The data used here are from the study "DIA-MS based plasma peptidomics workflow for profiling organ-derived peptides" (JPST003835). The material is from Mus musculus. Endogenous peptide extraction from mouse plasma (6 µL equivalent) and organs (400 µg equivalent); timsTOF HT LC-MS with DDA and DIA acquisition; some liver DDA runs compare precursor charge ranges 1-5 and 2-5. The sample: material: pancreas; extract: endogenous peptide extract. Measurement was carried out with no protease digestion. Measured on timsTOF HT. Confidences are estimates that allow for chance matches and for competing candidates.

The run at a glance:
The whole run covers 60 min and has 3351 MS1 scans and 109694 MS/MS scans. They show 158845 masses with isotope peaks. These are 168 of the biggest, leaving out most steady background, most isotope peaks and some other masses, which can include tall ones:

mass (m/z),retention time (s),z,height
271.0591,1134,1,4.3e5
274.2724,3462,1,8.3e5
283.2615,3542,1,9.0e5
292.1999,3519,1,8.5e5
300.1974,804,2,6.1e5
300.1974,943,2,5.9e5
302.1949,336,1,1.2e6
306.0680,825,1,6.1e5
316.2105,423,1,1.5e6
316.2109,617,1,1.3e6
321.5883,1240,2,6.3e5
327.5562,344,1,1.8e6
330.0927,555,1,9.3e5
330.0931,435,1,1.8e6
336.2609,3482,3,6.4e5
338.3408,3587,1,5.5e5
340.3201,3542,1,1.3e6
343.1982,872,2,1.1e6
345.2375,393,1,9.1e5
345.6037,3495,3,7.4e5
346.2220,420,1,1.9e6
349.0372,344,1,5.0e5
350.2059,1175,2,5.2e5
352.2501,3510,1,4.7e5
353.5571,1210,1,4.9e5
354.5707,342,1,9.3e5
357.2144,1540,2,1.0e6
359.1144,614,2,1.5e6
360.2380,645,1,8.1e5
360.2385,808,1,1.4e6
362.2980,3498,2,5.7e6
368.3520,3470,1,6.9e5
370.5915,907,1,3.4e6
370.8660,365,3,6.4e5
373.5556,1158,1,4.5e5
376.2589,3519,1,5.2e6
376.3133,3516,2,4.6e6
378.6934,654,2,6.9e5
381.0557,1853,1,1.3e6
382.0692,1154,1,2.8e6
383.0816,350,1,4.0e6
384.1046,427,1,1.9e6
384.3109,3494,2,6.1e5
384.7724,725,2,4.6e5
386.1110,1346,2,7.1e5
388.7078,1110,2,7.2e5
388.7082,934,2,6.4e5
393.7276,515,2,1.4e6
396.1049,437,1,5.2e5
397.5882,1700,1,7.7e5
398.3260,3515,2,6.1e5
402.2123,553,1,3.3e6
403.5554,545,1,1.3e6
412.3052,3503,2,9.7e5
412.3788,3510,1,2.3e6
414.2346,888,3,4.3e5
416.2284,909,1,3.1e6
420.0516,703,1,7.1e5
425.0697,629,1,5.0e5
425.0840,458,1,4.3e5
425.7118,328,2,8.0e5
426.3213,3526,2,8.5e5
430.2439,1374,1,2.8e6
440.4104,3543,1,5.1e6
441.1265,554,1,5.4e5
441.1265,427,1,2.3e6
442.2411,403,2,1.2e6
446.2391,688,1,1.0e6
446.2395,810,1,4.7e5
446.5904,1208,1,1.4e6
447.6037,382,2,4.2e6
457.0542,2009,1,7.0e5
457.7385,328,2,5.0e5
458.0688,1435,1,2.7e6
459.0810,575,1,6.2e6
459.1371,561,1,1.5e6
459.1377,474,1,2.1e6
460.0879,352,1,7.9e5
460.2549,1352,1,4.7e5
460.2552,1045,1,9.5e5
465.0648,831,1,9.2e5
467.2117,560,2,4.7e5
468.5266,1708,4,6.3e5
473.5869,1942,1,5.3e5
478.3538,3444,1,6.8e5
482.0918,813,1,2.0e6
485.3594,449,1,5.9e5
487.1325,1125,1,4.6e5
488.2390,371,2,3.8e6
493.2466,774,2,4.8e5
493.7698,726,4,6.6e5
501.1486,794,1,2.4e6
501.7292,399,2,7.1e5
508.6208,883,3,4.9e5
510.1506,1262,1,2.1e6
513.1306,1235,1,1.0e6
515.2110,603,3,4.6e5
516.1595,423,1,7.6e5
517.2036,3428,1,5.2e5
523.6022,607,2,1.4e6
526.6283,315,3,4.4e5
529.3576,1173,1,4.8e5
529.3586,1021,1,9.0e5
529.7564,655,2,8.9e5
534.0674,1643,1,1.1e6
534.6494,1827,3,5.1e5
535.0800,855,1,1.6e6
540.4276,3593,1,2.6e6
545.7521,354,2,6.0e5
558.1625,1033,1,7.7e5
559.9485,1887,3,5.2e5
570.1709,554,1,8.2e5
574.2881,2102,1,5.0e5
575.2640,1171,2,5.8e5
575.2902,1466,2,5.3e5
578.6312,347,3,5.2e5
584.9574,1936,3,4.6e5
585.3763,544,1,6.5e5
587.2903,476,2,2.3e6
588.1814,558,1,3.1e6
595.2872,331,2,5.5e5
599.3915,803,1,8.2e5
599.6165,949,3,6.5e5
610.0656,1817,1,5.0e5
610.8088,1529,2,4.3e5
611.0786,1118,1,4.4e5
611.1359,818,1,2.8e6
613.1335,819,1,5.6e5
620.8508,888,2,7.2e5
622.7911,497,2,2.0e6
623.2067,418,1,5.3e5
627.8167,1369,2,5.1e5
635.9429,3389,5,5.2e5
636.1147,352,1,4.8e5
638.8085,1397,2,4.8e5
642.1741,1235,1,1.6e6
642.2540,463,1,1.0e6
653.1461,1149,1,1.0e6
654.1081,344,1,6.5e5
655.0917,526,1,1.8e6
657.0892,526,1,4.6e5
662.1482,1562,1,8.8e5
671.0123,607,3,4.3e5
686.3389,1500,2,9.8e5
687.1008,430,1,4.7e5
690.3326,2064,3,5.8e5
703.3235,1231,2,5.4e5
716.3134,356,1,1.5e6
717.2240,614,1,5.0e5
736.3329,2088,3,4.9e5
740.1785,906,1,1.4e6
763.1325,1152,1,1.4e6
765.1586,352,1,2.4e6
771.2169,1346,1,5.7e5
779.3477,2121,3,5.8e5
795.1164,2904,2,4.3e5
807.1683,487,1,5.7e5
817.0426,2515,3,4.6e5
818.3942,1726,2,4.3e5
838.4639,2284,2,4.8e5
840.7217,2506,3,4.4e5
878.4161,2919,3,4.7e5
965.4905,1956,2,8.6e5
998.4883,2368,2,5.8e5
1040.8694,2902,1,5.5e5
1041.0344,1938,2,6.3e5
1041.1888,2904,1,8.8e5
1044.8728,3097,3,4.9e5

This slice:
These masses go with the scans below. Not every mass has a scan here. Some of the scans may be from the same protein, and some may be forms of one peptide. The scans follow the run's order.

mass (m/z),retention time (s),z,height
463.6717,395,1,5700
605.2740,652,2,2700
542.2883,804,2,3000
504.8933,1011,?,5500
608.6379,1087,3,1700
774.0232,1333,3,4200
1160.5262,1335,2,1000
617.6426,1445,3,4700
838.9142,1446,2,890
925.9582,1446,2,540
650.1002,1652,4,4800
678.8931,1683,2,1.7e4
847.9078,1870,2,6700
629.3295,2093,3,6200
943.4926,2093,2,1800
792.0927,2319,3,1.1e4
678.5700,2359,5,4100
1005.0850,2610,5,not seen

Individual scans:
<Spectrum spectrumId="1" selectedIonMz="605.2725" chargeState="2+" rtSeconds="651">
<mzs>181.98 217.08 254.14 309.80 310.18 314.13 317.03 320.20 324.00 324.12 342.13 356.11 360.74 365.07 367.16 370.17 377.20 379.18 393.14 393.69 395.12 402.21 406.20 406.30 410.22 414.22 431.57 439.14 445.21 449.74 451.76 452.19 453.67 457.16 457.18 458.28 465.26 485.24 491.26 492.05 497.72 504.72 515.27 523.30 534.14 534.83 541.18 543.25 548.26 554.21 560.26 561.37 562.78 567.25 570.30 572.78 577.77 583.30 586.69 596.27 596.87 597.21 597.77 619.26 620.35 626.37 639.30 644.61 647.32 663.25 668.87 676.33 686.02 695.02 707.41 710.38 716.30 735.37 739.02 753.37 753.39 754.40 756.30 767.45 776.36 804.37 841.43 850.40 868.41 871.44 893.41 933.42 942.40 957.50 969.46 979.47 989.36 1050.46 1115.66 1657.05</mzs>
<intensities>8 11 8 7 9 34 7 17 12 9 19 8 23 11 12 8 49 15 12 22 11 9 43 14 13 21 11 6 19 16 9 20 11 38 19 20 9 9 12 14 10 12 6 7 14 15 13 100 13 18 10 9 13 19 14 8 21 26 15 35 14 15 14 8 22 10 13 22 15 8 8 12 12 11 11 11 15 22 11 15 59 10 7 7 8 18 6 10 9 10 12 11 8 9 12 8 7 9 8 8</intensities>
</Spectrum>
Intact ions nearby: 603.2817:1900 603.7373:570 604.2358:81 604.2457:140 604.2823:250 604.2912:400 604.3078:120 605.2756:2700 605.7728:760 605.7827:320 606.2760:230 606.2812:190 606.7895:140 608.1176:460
Matched peaks: 543.25 = y5, 753.39 = y7, 377.20 = y7++, 406.20 = y4, 457.16 = b4, 596.27 = precursor-H2O++, 314.13 = a3, 620.35 = int PLHGSK, 735.37 = y7-H2O, 342.13 = b3, 554.21 = b5, 639.30 = y6-NH3, 410.22 = int HGSK, 969.46 = y9, 850.40 = y8-H2O, 324.12 = b3-H2O, 485.24 = y9++, 868.41 = y8, 439.14 = b4-H2O
Sequence: [Gln->pyro-Glu]-QETDPLHGSKD - high

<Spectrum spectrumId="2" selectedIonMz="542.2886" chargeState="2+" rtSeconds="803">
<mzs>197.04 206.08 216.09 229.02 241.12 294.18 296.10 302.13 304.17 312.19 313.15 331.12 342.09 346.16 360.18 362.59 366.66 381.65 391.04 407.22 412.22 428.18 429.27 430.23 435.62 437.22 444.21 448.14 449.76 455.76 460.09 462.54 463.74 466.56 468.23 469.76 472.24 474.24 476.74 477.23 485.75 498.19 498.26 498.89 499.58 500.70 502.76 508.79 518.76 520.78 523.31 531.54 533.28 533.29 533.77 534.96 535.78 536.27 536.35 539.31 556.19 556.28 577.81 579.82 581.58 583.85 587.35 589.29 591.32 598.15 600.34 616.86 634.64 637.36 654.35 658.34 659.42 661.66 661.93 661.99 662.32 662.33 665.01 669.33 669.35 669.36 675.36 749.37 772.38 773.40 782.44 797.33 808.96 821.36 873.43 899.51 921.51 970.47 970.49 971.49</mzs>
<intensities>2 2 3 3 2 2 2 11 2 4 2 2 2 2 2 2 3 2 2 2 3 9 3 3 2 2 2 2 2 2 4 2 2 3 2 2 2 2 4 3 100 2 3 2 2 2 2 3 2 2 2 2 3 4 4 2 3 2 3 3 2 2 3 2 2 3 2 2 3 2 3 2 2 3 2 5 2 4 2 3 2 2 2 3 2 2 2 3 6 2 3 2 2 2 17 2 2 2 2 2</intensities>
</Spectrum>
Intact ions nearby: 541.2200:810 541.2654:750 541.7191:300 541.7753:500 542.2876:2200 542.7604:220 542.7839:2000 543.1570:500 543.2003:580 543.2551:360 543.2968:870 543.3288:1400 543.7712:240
Matched peaks: 485.75 = y9++, 873.43 = y8, 302.13 = y3, 428.18 = int PTND, 772.38 = y7, 658.34 = y6, 312.19 = b3, 533.29 = precursor-H2O++, 533.77 = precursor-NH3++, 476.74 = y9-H2O++, 477.23 = y9-NH3++, 412.22 = y4-H2O, 430.23 = y4, 782.44 = b7, 331.12 = int TND, 654.35 = b6, 669.36 = int PTNDLK, 444.21 = int TNDL, 971.49 = y9 13C, 437.22 = y8++, 294.18 = b3-H2O, 313.15 = int PTN, 970.49 = y9
Sequence: IPTNDLKPGE - high

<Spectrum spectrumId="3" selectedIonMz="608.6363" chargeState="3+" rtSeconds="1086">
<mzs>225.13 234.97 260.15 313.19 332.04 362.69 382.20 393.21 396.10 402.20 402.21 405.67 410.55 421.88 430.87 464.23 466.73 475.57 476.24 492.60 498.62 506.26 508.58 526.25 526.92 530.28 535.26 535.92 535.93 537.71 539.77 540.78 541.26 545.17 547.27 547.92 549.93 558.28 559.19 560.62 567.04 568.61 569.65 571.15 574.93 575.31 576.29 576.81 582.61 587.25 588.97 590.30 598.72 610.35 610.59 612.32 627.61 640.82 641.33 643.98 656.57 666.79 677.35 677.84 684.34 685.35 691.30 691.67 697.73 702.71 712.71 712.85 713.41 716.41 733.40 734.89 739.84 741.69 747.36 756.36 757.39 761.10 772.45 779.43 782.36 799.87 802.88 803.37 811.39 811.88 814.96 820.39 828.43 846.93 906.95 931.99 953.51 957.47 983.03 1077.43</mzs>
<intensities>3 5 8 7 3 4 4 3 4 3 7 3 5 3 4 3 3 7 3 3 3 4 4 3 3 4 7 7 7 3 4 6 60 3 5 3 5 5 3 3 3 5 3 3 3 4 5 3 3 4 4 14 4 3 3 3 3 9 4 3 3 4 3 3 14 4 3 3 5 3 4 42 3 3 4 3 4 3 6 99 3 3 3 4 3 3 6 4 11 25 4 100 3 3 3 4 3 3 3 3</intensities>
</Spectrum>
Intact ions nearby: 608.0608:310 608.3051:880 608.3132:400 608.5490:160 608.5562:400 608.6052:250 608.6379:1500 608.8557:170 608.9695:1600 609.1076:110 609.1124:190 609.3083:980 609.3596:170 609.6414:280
Matched peaks: 820.39 = y14++, 756.36 = y13++, 712.85 = y12++, 811.88 = y14-NH3++, 684.34 = y11++, 590.30 = y9++, 811.39 = y14-H2O++, 640.82 = y10++, 260.15 = y4++, 402.21 = y6++, 313.19 = b3, 747.36 = b14++, 547.27 = y14+++, 382.20 = b4-H2O, 539.77 = y8++
Sequence: AIQSGSTTQFHFGMRR - high

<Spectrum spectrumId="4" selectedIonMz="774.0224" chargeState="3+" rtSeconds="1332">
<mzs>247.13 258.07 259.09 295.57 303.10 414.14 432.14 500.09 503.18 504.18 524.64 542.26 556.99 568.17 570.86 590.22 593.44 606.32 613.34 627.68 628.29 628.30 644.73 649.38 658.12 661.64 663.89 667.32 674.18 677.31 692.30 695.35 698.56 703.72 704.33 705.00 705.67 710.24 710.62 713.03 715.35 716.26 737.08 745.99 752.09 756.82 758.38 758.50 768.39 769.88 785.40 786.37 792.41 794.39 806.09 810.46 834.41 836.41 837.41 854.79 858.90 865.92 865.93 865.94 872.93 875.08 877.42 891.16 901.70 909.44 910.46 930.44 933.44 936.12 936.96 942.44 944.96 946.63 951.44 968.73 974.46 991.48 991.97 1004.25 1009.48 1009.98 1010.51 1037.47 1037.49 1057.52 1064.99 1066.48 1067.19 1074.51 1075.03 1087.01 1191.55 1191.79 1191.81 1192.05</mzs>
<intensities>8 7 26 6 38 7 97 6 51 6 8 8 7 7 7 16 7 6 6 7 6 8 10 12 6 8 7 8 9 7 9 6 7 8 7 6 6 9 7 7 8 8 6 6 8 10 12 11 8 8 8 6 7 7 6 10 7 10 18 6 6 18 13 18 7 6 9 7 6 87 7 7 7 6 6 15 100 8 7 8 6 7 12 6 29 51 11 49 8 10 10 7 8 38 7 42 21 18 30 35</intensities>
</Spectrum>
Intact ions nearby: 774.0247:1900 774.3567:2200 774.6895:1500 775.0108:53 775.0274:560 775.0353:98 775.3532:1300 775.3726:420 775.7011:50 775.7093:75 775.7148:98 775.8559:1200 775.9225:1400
Matched peaks: 944.96 = y18++, 432.14 = b3, 909.44 = y17++, 503.18 = b4, 1009.98 = y19++ 13C, 1037.47 = b19++, 1087.01 = b20++, 303.10 = b2, 1009.48 = y19++, 259.09 = int EE, 865.92 = y16++, 837.41 = y15++, 590.22 = b5, 758.38 = y13++, 1064.99 = y20-H2O++, 247.13 = y2, 716.26 = b7-H2O, 785.40 = y14-NH3++, 414.14 = b3-H2O, 606.32 = y10-H2O++
Sequence: [Acetyl]-MEEASGSAGNDRVRNLQSEVE - fairly high

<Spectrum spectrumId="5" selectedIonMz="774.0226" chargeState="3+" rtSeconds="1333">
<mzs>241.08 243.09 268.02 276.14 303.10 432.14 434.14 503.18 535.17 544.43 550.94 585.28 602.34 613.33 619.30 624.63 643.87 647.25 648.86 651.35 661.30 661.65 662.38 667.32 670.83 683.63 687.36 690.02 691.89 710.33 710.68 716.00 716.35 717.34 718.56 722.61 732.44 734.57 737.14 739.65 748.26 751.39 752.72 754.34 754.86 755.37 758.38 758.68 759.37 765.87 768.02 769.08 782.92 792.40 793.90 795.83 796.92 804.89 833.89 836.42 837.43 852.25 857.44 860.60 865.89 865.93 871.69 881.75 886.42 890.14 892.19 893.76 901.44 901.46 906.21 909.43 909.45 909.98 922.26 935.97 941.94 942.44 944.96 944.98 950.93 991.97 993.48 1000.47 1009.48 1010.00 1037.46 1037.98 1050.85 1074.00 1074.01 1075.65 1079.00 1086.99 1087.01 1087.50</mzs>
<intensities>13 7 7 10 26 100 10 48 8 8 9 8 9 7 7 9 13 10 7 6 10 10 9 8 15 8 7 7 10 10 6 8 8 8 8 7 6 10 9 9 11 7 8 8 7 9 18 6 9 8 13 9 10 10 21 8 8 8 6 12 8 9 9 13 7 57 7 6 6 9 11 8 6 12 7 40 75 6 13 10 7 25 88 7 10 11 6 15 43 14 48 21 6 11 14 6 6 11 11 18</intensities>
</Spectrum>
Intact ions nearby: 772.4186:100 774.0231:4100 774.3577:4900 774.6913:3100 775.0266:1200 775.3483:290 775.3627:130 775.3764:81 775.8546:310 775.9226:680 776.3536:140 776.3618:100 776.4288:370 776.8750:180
The same precursor as scan 4 and at about the same time. The peaks in common include scan 4's b4, b19++, b20++, y13++, y16++, y17++, y18++ and y19++.
Matched peaks: 432.14 = b3, 944.96 = y18++, 909.45 = y17++, 865.93 = y16++, 1037.46 = b19++, 503.18 = b4, 1009.48 = y19++, 303.10 = b2, 793.90 = y14++, 1087.50 = b20++ 13C, 758.38 = y13++, 1000.47 = y19-H2O++, 768.02 = precursor-H2O+++, 1074.00 = y20++, 1087.01 = b20++, 935.97 = y18-H2O++
Sequence: [Acetyl]-MEEASGSAGNDRVRNLQSEVE - fairly high

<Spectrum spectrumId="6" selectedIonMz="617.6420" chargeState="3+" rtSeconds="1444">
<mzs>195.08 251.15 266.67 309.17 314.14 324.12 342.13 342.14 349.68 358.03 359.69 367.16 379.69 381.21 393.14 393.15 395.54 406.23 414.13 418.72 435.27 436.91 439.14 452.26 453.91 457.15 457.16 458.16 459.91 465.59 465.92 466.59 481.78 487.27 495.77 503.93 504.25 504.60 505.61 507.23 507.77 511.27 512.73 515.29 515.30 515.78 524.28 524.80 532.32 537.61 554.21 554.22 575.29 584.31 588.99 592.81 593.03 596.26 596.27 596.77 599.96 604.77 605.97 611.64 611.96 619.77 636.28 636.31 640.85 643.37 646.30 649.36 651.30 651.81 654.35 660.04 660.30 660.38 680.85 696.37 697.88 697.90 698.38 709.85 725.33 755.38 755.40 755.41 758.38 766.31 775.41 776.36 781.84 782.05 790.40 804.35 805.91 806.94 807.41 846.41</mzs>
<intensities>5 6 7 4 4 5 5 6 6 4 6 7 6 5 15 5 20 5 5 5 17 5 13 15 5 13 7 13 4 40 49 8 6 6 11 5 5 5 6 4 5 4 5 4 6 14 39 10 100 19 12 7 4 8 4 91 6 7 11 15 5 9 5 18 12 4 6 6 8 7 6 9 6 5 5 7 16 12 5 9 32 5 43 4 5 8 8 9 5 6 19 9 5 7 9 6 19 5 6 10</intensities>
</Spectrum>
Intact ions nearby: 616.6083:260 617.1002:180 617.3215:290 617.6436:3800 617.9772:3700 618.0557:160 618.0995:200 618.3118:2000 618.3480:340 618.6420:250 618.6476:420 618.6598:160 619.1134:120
Relative to scan 1, this peptide measures about 641.37 Da heavier. Recurring here: scan 1's b3, b4 and b5. Shifted by that mass, divided by the ion's charge: scan 1's y7++ to 697.88 (y12++ here), y9++ to 805.91 (y14++ here).
Matched peaks: 532.32 = y4, 592.81 = y10++, 698.38 = y12++ 13C, 524.28 = y9++, 697.88 = y12++, 775.41 = y6, 537.61 = y14+++, 805.91 = y14++, 611.64 = precursor-H2O+++, 435.27 = y3, 660.30 = b12++, 452.26 = y7++, 515.78 = y9-NH3++, 457.15 = b4, 439.14 = b4-H2O, 660.38 = y5, 554.21 = b5, 611.96 = precursor-NH3+++, 495.77 = y8++, 649.36 = y11++, 776.36 = a7, 755.40 = y13++, 640.85 = y11-NH3++, 266.67 = y4++, 596.26 = b11++, 643.37 = y5-NH3, 487.27 = y8-NH3++, 651.30 = b12-H2O++, 251.15 = int LH, 379.69 = y6-NH3++, 515.30 = y4-NH3, 804.35 = b7, 342.13 = b3, 758.38 = y6-NH3, 324.12 = b3-H2O, 503.93 = y13+++, 314.14 = a3
Sequence: [Gln->pyro-Glu]-QETDPLHGSKDQPLFR - high

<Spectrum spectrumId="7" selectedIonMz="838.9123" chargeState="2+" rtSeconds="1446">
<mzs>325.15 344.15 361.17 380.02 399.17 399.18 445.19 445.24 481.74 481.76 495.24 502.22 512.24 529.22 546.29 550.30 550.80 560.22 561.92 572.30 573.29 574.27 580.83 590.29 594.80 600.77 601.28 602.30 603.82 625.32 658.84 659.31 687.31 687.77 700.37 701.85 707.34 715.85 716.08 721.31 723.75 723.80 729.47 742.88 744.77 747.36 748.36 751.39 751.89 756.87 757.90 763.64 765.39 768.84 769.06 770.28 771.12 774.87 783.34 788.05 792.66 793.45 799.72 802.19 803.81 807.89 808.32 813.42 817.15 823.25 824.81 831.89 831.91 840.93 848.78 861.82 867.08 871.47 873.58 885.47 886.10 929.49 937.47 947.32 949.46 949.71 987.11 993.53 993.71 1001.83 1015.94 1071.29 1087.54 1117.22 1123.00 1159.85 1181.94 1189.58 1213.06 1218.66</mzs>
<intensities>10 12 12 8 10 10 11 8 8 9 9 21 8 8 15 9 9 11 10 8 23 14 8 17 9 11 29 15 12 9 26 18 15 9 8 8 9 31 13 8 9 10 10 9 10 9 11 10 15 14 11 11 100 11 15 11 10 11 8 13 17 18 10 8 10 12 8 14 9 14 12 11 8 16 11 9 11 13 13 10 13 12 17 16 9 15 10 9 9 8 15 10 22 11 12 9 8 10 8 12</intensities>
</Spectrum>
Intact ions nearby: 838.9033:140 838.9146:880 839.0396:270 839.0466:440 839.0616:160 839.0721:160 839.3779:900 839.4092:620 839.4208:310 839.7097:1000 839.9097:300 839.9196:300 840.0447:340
Matched peaks: 765.39 = b14++, 715.85 = b13++, 601.28 = b6, 658.84 = b12++, 1087.54 = b10, 502.22 = b5, 756.87 = b14-NH3++, 361.17 = y3, 344.15 = y3-NH3, 445.19 = b4, 707.34 = b13-NH3++, 594.80 = b11++, 721.31 = y6
Sequence: SEVEGVKNIMTQNVE - high

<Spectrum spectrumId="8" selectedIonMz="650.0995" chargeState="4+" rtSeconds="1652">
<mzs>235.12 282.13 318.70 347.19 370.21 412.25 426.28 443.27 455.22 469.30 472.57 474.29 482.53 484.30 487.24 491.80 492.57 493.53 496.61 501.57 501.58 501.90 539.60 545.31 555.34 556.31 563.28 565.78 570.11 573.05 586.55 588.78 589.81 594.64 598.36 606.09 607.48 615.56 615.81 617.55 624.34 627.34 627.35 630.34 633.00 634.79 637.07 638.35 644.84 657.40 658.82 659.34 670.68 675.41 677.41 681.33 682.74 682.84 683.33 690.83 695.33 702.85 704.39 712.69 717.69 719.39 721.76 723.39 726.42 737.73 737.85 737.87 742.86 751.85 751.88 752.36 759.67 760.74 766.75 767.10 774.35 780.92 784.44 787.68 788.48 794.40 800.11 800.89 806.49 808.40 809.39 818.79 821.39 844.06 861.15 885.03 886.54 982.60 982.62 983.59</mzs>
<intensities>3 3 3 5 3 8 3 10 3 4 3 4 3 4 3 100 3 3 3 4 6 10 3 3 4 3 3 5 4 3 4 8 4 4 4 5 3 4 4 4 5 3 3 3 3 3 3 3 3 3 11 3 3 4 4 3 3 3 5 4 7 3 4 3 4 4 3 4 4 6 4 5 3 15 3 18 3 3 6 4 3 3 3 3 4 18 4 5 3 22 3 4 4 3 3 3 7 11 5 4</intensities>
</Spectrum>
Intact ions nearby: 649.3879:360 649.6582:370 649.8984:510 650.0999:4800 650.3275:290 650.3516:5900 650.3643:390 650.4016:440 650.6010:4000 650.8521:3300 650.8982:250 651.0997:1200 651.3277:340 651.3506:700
Matched peaks: 491.80 = y9++, 808.40 = b15++, 751.85 = b14++, 982.60 = y9, 443.27 = y8++, 766.75 = y21+++, 737.73 = y20+++, 683.33 = b13++, 501.57 = b14+++, 675.41 = y6, 788.48 = y7, 634.79 = b12++, 670.68 = b19+++, 657.40 = y6-H2O
Sequence: [Acetyl]-ASVSTHGNQEKSPHLPPLSKQSLL - fairly high

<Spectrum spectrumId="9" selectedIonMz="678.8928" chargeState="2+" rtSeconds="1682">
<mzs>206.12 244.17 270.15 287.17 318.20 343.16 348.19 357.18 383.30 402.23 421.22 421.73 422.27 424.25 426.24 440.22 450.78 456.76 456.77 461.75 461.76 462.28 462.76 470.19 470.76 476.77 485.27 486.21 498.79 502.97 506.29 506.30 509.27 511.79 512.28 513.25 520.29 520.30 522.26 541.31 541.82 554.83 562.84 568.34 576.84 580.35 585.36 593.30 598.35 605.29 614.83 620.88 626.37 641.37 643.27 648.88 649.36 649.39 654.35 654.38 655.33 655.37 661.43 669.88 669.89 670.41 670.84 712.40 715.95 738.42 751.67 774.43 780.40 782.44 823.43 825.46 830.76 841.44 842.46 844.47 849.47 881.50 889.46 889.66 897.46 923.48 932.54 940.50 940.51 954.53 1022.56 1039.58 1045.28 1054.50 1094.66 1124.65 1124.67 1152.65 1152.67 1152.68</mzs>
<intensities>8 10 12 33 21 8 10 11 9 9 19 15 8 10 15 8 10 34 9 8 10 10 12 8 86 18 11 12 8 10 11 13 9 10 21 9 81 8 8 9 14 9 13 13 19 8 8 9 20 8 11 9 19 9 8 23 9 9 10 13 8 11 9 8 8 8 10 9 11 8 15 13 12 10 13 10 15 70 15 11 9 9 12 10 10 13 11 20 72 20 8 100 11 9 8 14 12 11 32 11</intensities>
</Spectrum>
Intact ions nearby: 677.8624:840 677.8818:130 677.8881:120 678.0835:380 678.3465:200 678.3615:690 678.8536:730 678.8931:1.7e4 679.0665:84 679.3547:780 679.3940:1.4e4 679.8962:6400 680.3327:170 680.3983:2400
Matched peaks: 1039.58 = b10, 470.76 = b9++, 520.29 = b10++, 940.51 = b9, 841.44 = b8, 287.17 = b3, 1152.67 = b11, 318.20 = y3, 598.35 = b6, 421.22 = b8++, 626.37 = b12++, 576.84 = b11++, 823.43 = b8-H2O, 923.48 = b9-NH3, 270.15 = b3-NH3, 1124.67 = a11, 485.27 = b5, 357.18 = int LNE, 461.76 = b9-H2O++, 654.35 = int PTLNEV, 348.19 = b7-NH3++, 712.40 = b7, 669.88 = precursor-H2O++, 1022.56 = b10-NH3, 580.35 = b6-H2O
Sequence: ASKPTLNEVVIVS - high

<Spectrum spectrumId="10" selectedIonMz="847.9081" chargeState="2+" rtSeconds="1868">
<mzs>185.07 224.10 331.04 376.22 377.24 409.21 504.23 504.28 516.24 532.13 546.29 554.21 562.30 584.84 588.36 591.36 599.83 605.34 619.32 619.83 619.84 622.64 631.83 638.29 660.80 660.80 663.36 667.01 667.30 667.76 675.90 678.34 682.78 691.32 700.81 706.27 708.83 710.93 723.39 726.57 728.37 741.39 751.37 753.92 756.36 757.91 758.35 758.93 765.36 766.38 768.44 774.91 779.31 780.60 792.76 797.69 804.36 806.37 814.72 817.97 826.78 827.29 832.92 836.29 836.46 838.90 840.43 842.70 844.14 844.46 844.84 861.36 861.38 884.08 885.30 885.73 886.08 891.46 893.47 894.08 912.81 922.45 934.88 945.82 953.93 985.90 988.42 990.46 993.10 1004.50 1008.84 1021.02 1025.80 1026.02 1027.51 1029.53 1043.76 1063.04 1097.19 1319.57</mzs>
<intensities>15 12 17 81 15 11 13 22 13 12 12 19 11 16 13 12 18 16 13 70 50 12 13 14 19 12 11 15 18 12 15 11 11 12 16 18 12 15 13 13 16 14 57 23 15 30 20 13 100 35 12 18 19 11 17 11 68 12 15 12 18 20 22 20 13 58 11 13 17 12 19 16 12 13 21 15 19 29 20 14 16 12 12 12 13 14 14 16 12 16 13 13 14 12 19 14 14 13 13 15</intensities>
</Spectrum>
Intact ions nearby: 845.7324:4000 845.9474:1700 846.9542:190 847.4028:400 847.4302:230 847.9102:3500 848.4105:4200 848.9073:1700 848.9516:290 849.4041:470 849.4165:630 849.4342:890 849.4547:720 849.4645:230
Compared with scan 6, this peptide measures about 156.10 Da lighter. Shared peaks include that scan's b5 and b7. Moved by the same mass, divided by the ion's charge: that scan's y4 to 376.22 (y3 here), y5 to 504.28 (y4 here), y6 to 619.32 (y5 here), y12++ to 619.83 (y11++ here).
Matched peaks: 765.36 = b14++, 376.22 = y3, 619.83 = y11++, 804.36 = b7, 838.90 = precursor-H2O++, 891.46 = y8, 504.28 = y4, 554.21 = b5, 667.30 = b6, 1319.57 = b12, 756.36 = b14-H2O++, 619.32 = y5, 708.83 = b13++, 861.38 = b8, 409.21 = y7-NH3++, 562.30 = y10-H2O++
Sequence: [Gln->pyro-Glu]-QETDPLHGSKDQPLF - high

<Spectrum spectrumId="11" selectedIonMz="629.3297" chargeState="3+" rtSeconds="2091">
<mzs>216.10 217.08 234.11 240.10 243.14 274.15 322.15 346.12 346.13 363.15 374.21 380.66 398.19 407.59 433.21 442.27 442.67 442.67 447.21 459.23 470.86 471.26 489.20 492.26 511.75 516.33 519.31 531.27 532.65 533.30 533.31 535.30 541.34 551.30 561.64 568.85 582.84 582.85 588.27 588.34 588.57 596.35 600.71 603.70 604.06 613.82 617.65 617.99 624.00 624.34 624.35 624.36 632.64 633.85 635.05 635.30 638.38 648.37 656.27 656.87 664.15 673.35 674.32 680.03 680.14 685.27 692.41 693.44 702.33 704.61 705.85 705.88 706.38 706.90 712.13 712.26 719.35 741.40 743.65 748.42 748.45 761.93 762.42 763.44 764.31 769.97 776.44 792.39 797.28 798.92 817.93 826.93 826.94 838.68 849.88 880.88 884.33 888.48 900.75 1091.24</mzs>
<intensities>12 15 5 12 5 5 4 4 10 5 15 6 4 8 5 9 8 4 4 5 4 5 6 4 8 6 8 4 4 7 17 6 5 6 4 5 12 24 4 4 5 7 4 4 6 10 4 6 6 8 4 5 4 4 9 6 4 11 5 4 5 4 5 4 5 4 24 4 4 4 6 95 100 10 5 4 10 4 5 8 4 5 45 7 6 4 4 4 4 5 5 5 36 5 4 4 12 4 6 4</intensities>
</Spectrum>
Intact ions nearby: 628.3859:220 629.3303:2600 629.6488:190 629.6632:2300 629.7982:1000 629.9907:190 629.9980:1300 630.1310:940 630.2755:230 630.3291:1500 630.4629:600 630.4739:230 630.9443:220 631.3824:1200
Matched peaks: 706.38 = b12++ 13C, 705.88 = b12++, 762.42 = b13++, 826.94 = b14++, 692.41 = b6, 533.31 = b9++, 217.08 = y2-NH3, 374.21 = int PYL, 216.10 = y2-H2O, 582.84 = b10++, 648.37 = b11++, 346.13 = y3-NH3, 719.35 = int PYLVMD, 442.27 = b4, 489.20 = int MDLE, 234.11 = y2, 363.15 = y3, 459.23 = int LVMD, 817.93 = b14-H2O++, 398.19 = int HPY
Sequence: ALKEIHPYLVMDLEQS - high

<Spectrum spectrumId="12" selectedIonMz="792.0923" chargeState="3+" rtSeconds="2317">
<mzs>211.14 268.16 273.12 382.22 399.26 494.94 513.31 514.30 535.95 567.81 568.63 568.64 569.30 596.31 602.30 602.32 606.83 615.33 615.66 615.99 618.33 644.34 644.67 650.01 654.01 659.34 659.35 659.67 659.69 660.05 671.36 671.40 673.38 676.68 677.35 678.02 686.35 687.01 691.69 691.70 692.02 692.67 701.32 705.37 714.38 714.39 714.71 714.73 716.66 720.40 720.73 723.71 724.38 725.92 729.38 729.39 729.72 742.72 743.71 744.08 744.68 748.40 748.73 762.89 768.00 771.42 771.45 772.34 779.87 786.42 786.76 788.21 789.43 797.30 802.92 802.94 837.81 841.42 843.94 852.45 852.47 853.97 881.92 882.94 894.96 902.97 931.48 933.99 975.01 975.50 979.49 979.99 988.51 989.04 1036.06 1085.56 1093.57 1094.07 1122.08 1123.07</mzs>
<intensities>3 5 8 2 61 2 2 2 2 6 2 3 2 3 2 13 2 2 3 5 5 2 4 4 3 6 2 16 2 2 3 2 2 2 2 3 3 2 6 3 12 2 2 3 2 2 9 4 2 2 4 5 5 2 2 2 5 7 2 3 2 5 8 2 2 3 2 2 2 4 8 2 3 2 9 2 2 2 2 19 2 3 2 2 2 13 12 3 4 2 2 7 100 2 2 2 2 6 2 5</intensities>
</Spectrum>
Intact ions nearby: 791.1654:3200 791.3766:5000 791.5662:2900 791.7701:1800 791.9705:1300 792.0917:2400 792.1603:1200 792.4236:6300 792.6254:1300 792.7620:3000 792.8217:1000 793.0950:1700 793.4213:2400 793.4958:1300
Matched peaks: 988.51 = b19++, 399.26 = y4, 852.45 = b16++, 902.97 = b17++, 931.48 = b18++, 802.92 = b15++, 273.12 = int TGN, 786.76 = precursor-NH3+++ 13C, 979.99 = b19-NH3++, 567.81 = b10++, 618.33 = b5, 268.16 = int PLG, 786.42 = precursor-NH3+++, 705.37 = b6, 671.36 = y7, 211.14 = int PL, 1122.08 = b22++, 513.31 = y5, 843.94 = b16-NH3++, 979.49 = b19-H2O++, 1093.57 = b21++
Sequence: NFRSISKAMVENGGLVTGNPLGI - fairly high

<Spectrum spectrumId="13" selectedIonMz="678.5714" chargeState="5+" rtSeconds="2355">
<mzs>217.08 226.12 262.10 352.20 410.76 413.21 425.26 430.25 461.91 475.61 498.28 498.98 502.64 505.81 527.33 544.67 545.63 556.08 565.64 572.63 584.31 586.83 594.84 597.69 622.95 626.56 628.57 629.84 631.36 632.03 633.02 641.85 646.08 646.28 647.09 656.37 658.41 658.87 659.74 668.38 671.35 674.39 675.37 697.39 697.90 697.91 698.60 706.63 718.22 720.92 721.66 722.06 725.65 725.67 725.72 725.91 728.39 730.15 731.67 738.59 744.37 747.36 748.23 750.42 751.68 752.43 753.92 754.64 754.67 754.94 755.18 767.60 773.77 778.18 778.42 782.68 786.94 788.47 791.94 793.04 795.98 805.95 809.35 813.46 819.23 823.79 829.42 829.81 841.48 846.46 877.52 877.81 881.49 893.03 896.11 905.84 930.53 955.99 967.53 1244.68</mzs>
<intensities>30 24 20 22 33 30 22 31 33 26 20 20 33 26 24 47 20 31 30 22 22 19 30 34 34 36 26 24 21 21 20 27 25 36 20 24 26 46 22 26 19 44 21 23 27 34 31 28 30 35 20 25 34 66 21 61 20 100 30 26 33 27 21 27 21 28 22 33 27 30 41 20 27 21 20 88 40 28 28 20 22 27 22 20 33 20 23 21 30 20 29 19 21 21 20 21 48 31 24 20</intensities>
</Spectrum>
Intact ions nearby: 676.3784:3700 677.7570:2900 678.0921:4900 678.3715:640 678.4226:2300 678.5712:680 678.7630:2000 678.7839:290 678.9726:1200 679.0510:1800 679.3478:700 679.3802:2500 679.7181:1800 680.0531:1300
Matched peaks: -
Sequence: unknown

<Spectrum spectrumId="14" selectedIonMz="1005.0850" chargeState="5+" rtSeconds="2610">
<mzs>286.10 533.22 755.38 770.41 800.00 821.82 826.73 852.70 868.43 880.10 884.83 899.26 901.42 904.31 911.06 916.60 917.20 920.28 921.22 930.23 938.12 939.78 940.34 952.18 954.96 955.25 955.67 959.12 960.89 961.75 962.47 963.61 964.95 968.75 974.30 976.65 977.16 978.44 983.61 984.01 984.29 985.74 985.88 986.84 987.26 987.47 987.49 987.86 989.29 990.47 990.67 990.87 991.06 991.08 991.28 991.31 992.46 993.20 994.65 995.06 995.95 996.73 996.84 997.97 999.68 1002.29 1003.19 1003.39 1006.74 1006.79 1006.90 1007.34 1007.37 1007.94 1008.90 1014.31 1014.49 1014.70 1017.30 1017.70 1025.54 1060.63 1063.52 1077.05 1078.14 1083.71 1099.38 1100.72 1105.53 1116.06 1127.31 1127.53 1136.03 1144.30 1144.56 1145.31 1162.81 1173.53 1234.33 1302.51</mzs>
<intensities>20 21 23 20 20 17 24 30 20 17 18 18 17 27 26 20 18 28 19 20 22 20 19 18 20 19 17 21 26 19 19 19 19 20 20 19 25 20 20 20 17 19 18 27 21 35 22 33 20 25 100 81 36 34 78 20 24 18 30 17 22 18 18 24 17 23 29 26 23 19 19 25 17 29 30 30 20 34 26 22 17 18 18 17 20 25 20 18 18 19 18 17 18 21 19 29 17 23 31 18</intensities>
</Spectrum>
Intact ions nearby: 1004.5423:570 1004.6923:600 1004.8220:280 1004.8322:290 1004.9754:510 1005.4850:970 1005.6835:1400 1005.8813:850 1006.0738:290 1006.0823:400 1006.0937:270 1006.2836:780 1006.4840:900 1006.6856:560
Matched peaks: -
Sequence: unassigned

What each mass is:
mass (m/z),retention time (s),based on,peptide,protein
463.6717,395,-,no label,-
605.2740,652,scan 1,[Gln->pyro-Glu]-QETDPLHGSKD,Tmed6
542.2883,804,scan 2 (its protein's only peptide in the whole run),IPTNDLKPGE,Mtco2 (rests on one peptide)
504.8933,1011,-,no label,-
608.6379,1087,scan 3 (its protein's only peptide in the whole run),AIQSGSTTQFHFGMRR,Akap9 (rests on one peptide)
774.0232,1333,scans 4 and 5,[Acetyl]-MEEASGSAGNDRVRNLQSEVE,Vamp8
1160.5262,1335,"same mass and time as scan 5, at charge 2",[Acetyl]-MEEASGSAGNDRVRNLQSEVE,Vamp8
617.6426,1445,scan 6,[Gln->pyro-Glu]-QETDPLHGSKDQPLFR,Tmed6
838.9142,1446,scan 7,SEVEGVKNIMTQNVE,Vamp8
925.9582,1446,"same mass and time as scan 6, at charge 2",[Gln->pyro-Glu]-QETDPLHGSKDQPLFR,Tmed6
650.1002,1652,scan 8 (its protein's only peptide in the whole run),[Acetyl]-ASVSTHGNQEKSPHLPPLSKQSLL,Ociad2 (rests on one peptide)
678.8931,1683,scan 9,ASKPTLNEVVIVS,Acat1
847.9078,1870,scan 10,[Gln->pyro-Glu]-QETDPLHGSKDQPLF,Tmed6
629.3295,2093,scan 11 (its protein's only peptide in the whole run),ALKEIHPYLVMDLEQS,Pycard (rests on one peptide)
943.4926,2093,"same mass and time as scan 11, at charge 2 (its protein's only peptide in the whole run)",ALKEIHPYLVMDLEQS,Pycard (rests on one peptide)
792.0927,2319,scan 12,NFRSISKAMVENGGLVTGNPLGI,Acadvl
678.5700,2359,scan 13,no label,-
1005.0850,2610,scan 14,no label,-

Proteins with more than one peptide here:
- Scans 1, 6 and 10: 3 peptides of Transmembrane emp24 domain-containing protein 6 (Tmed6, Q9CQG0). These scans cover residues 22-37 of its 239 residues.
- Scans 4, 5 and 7: 2 peptides of Vesicle-associated membrane protein 8 (Vamp8, O70404). These scans cover residues 1-32 of its 101 residues.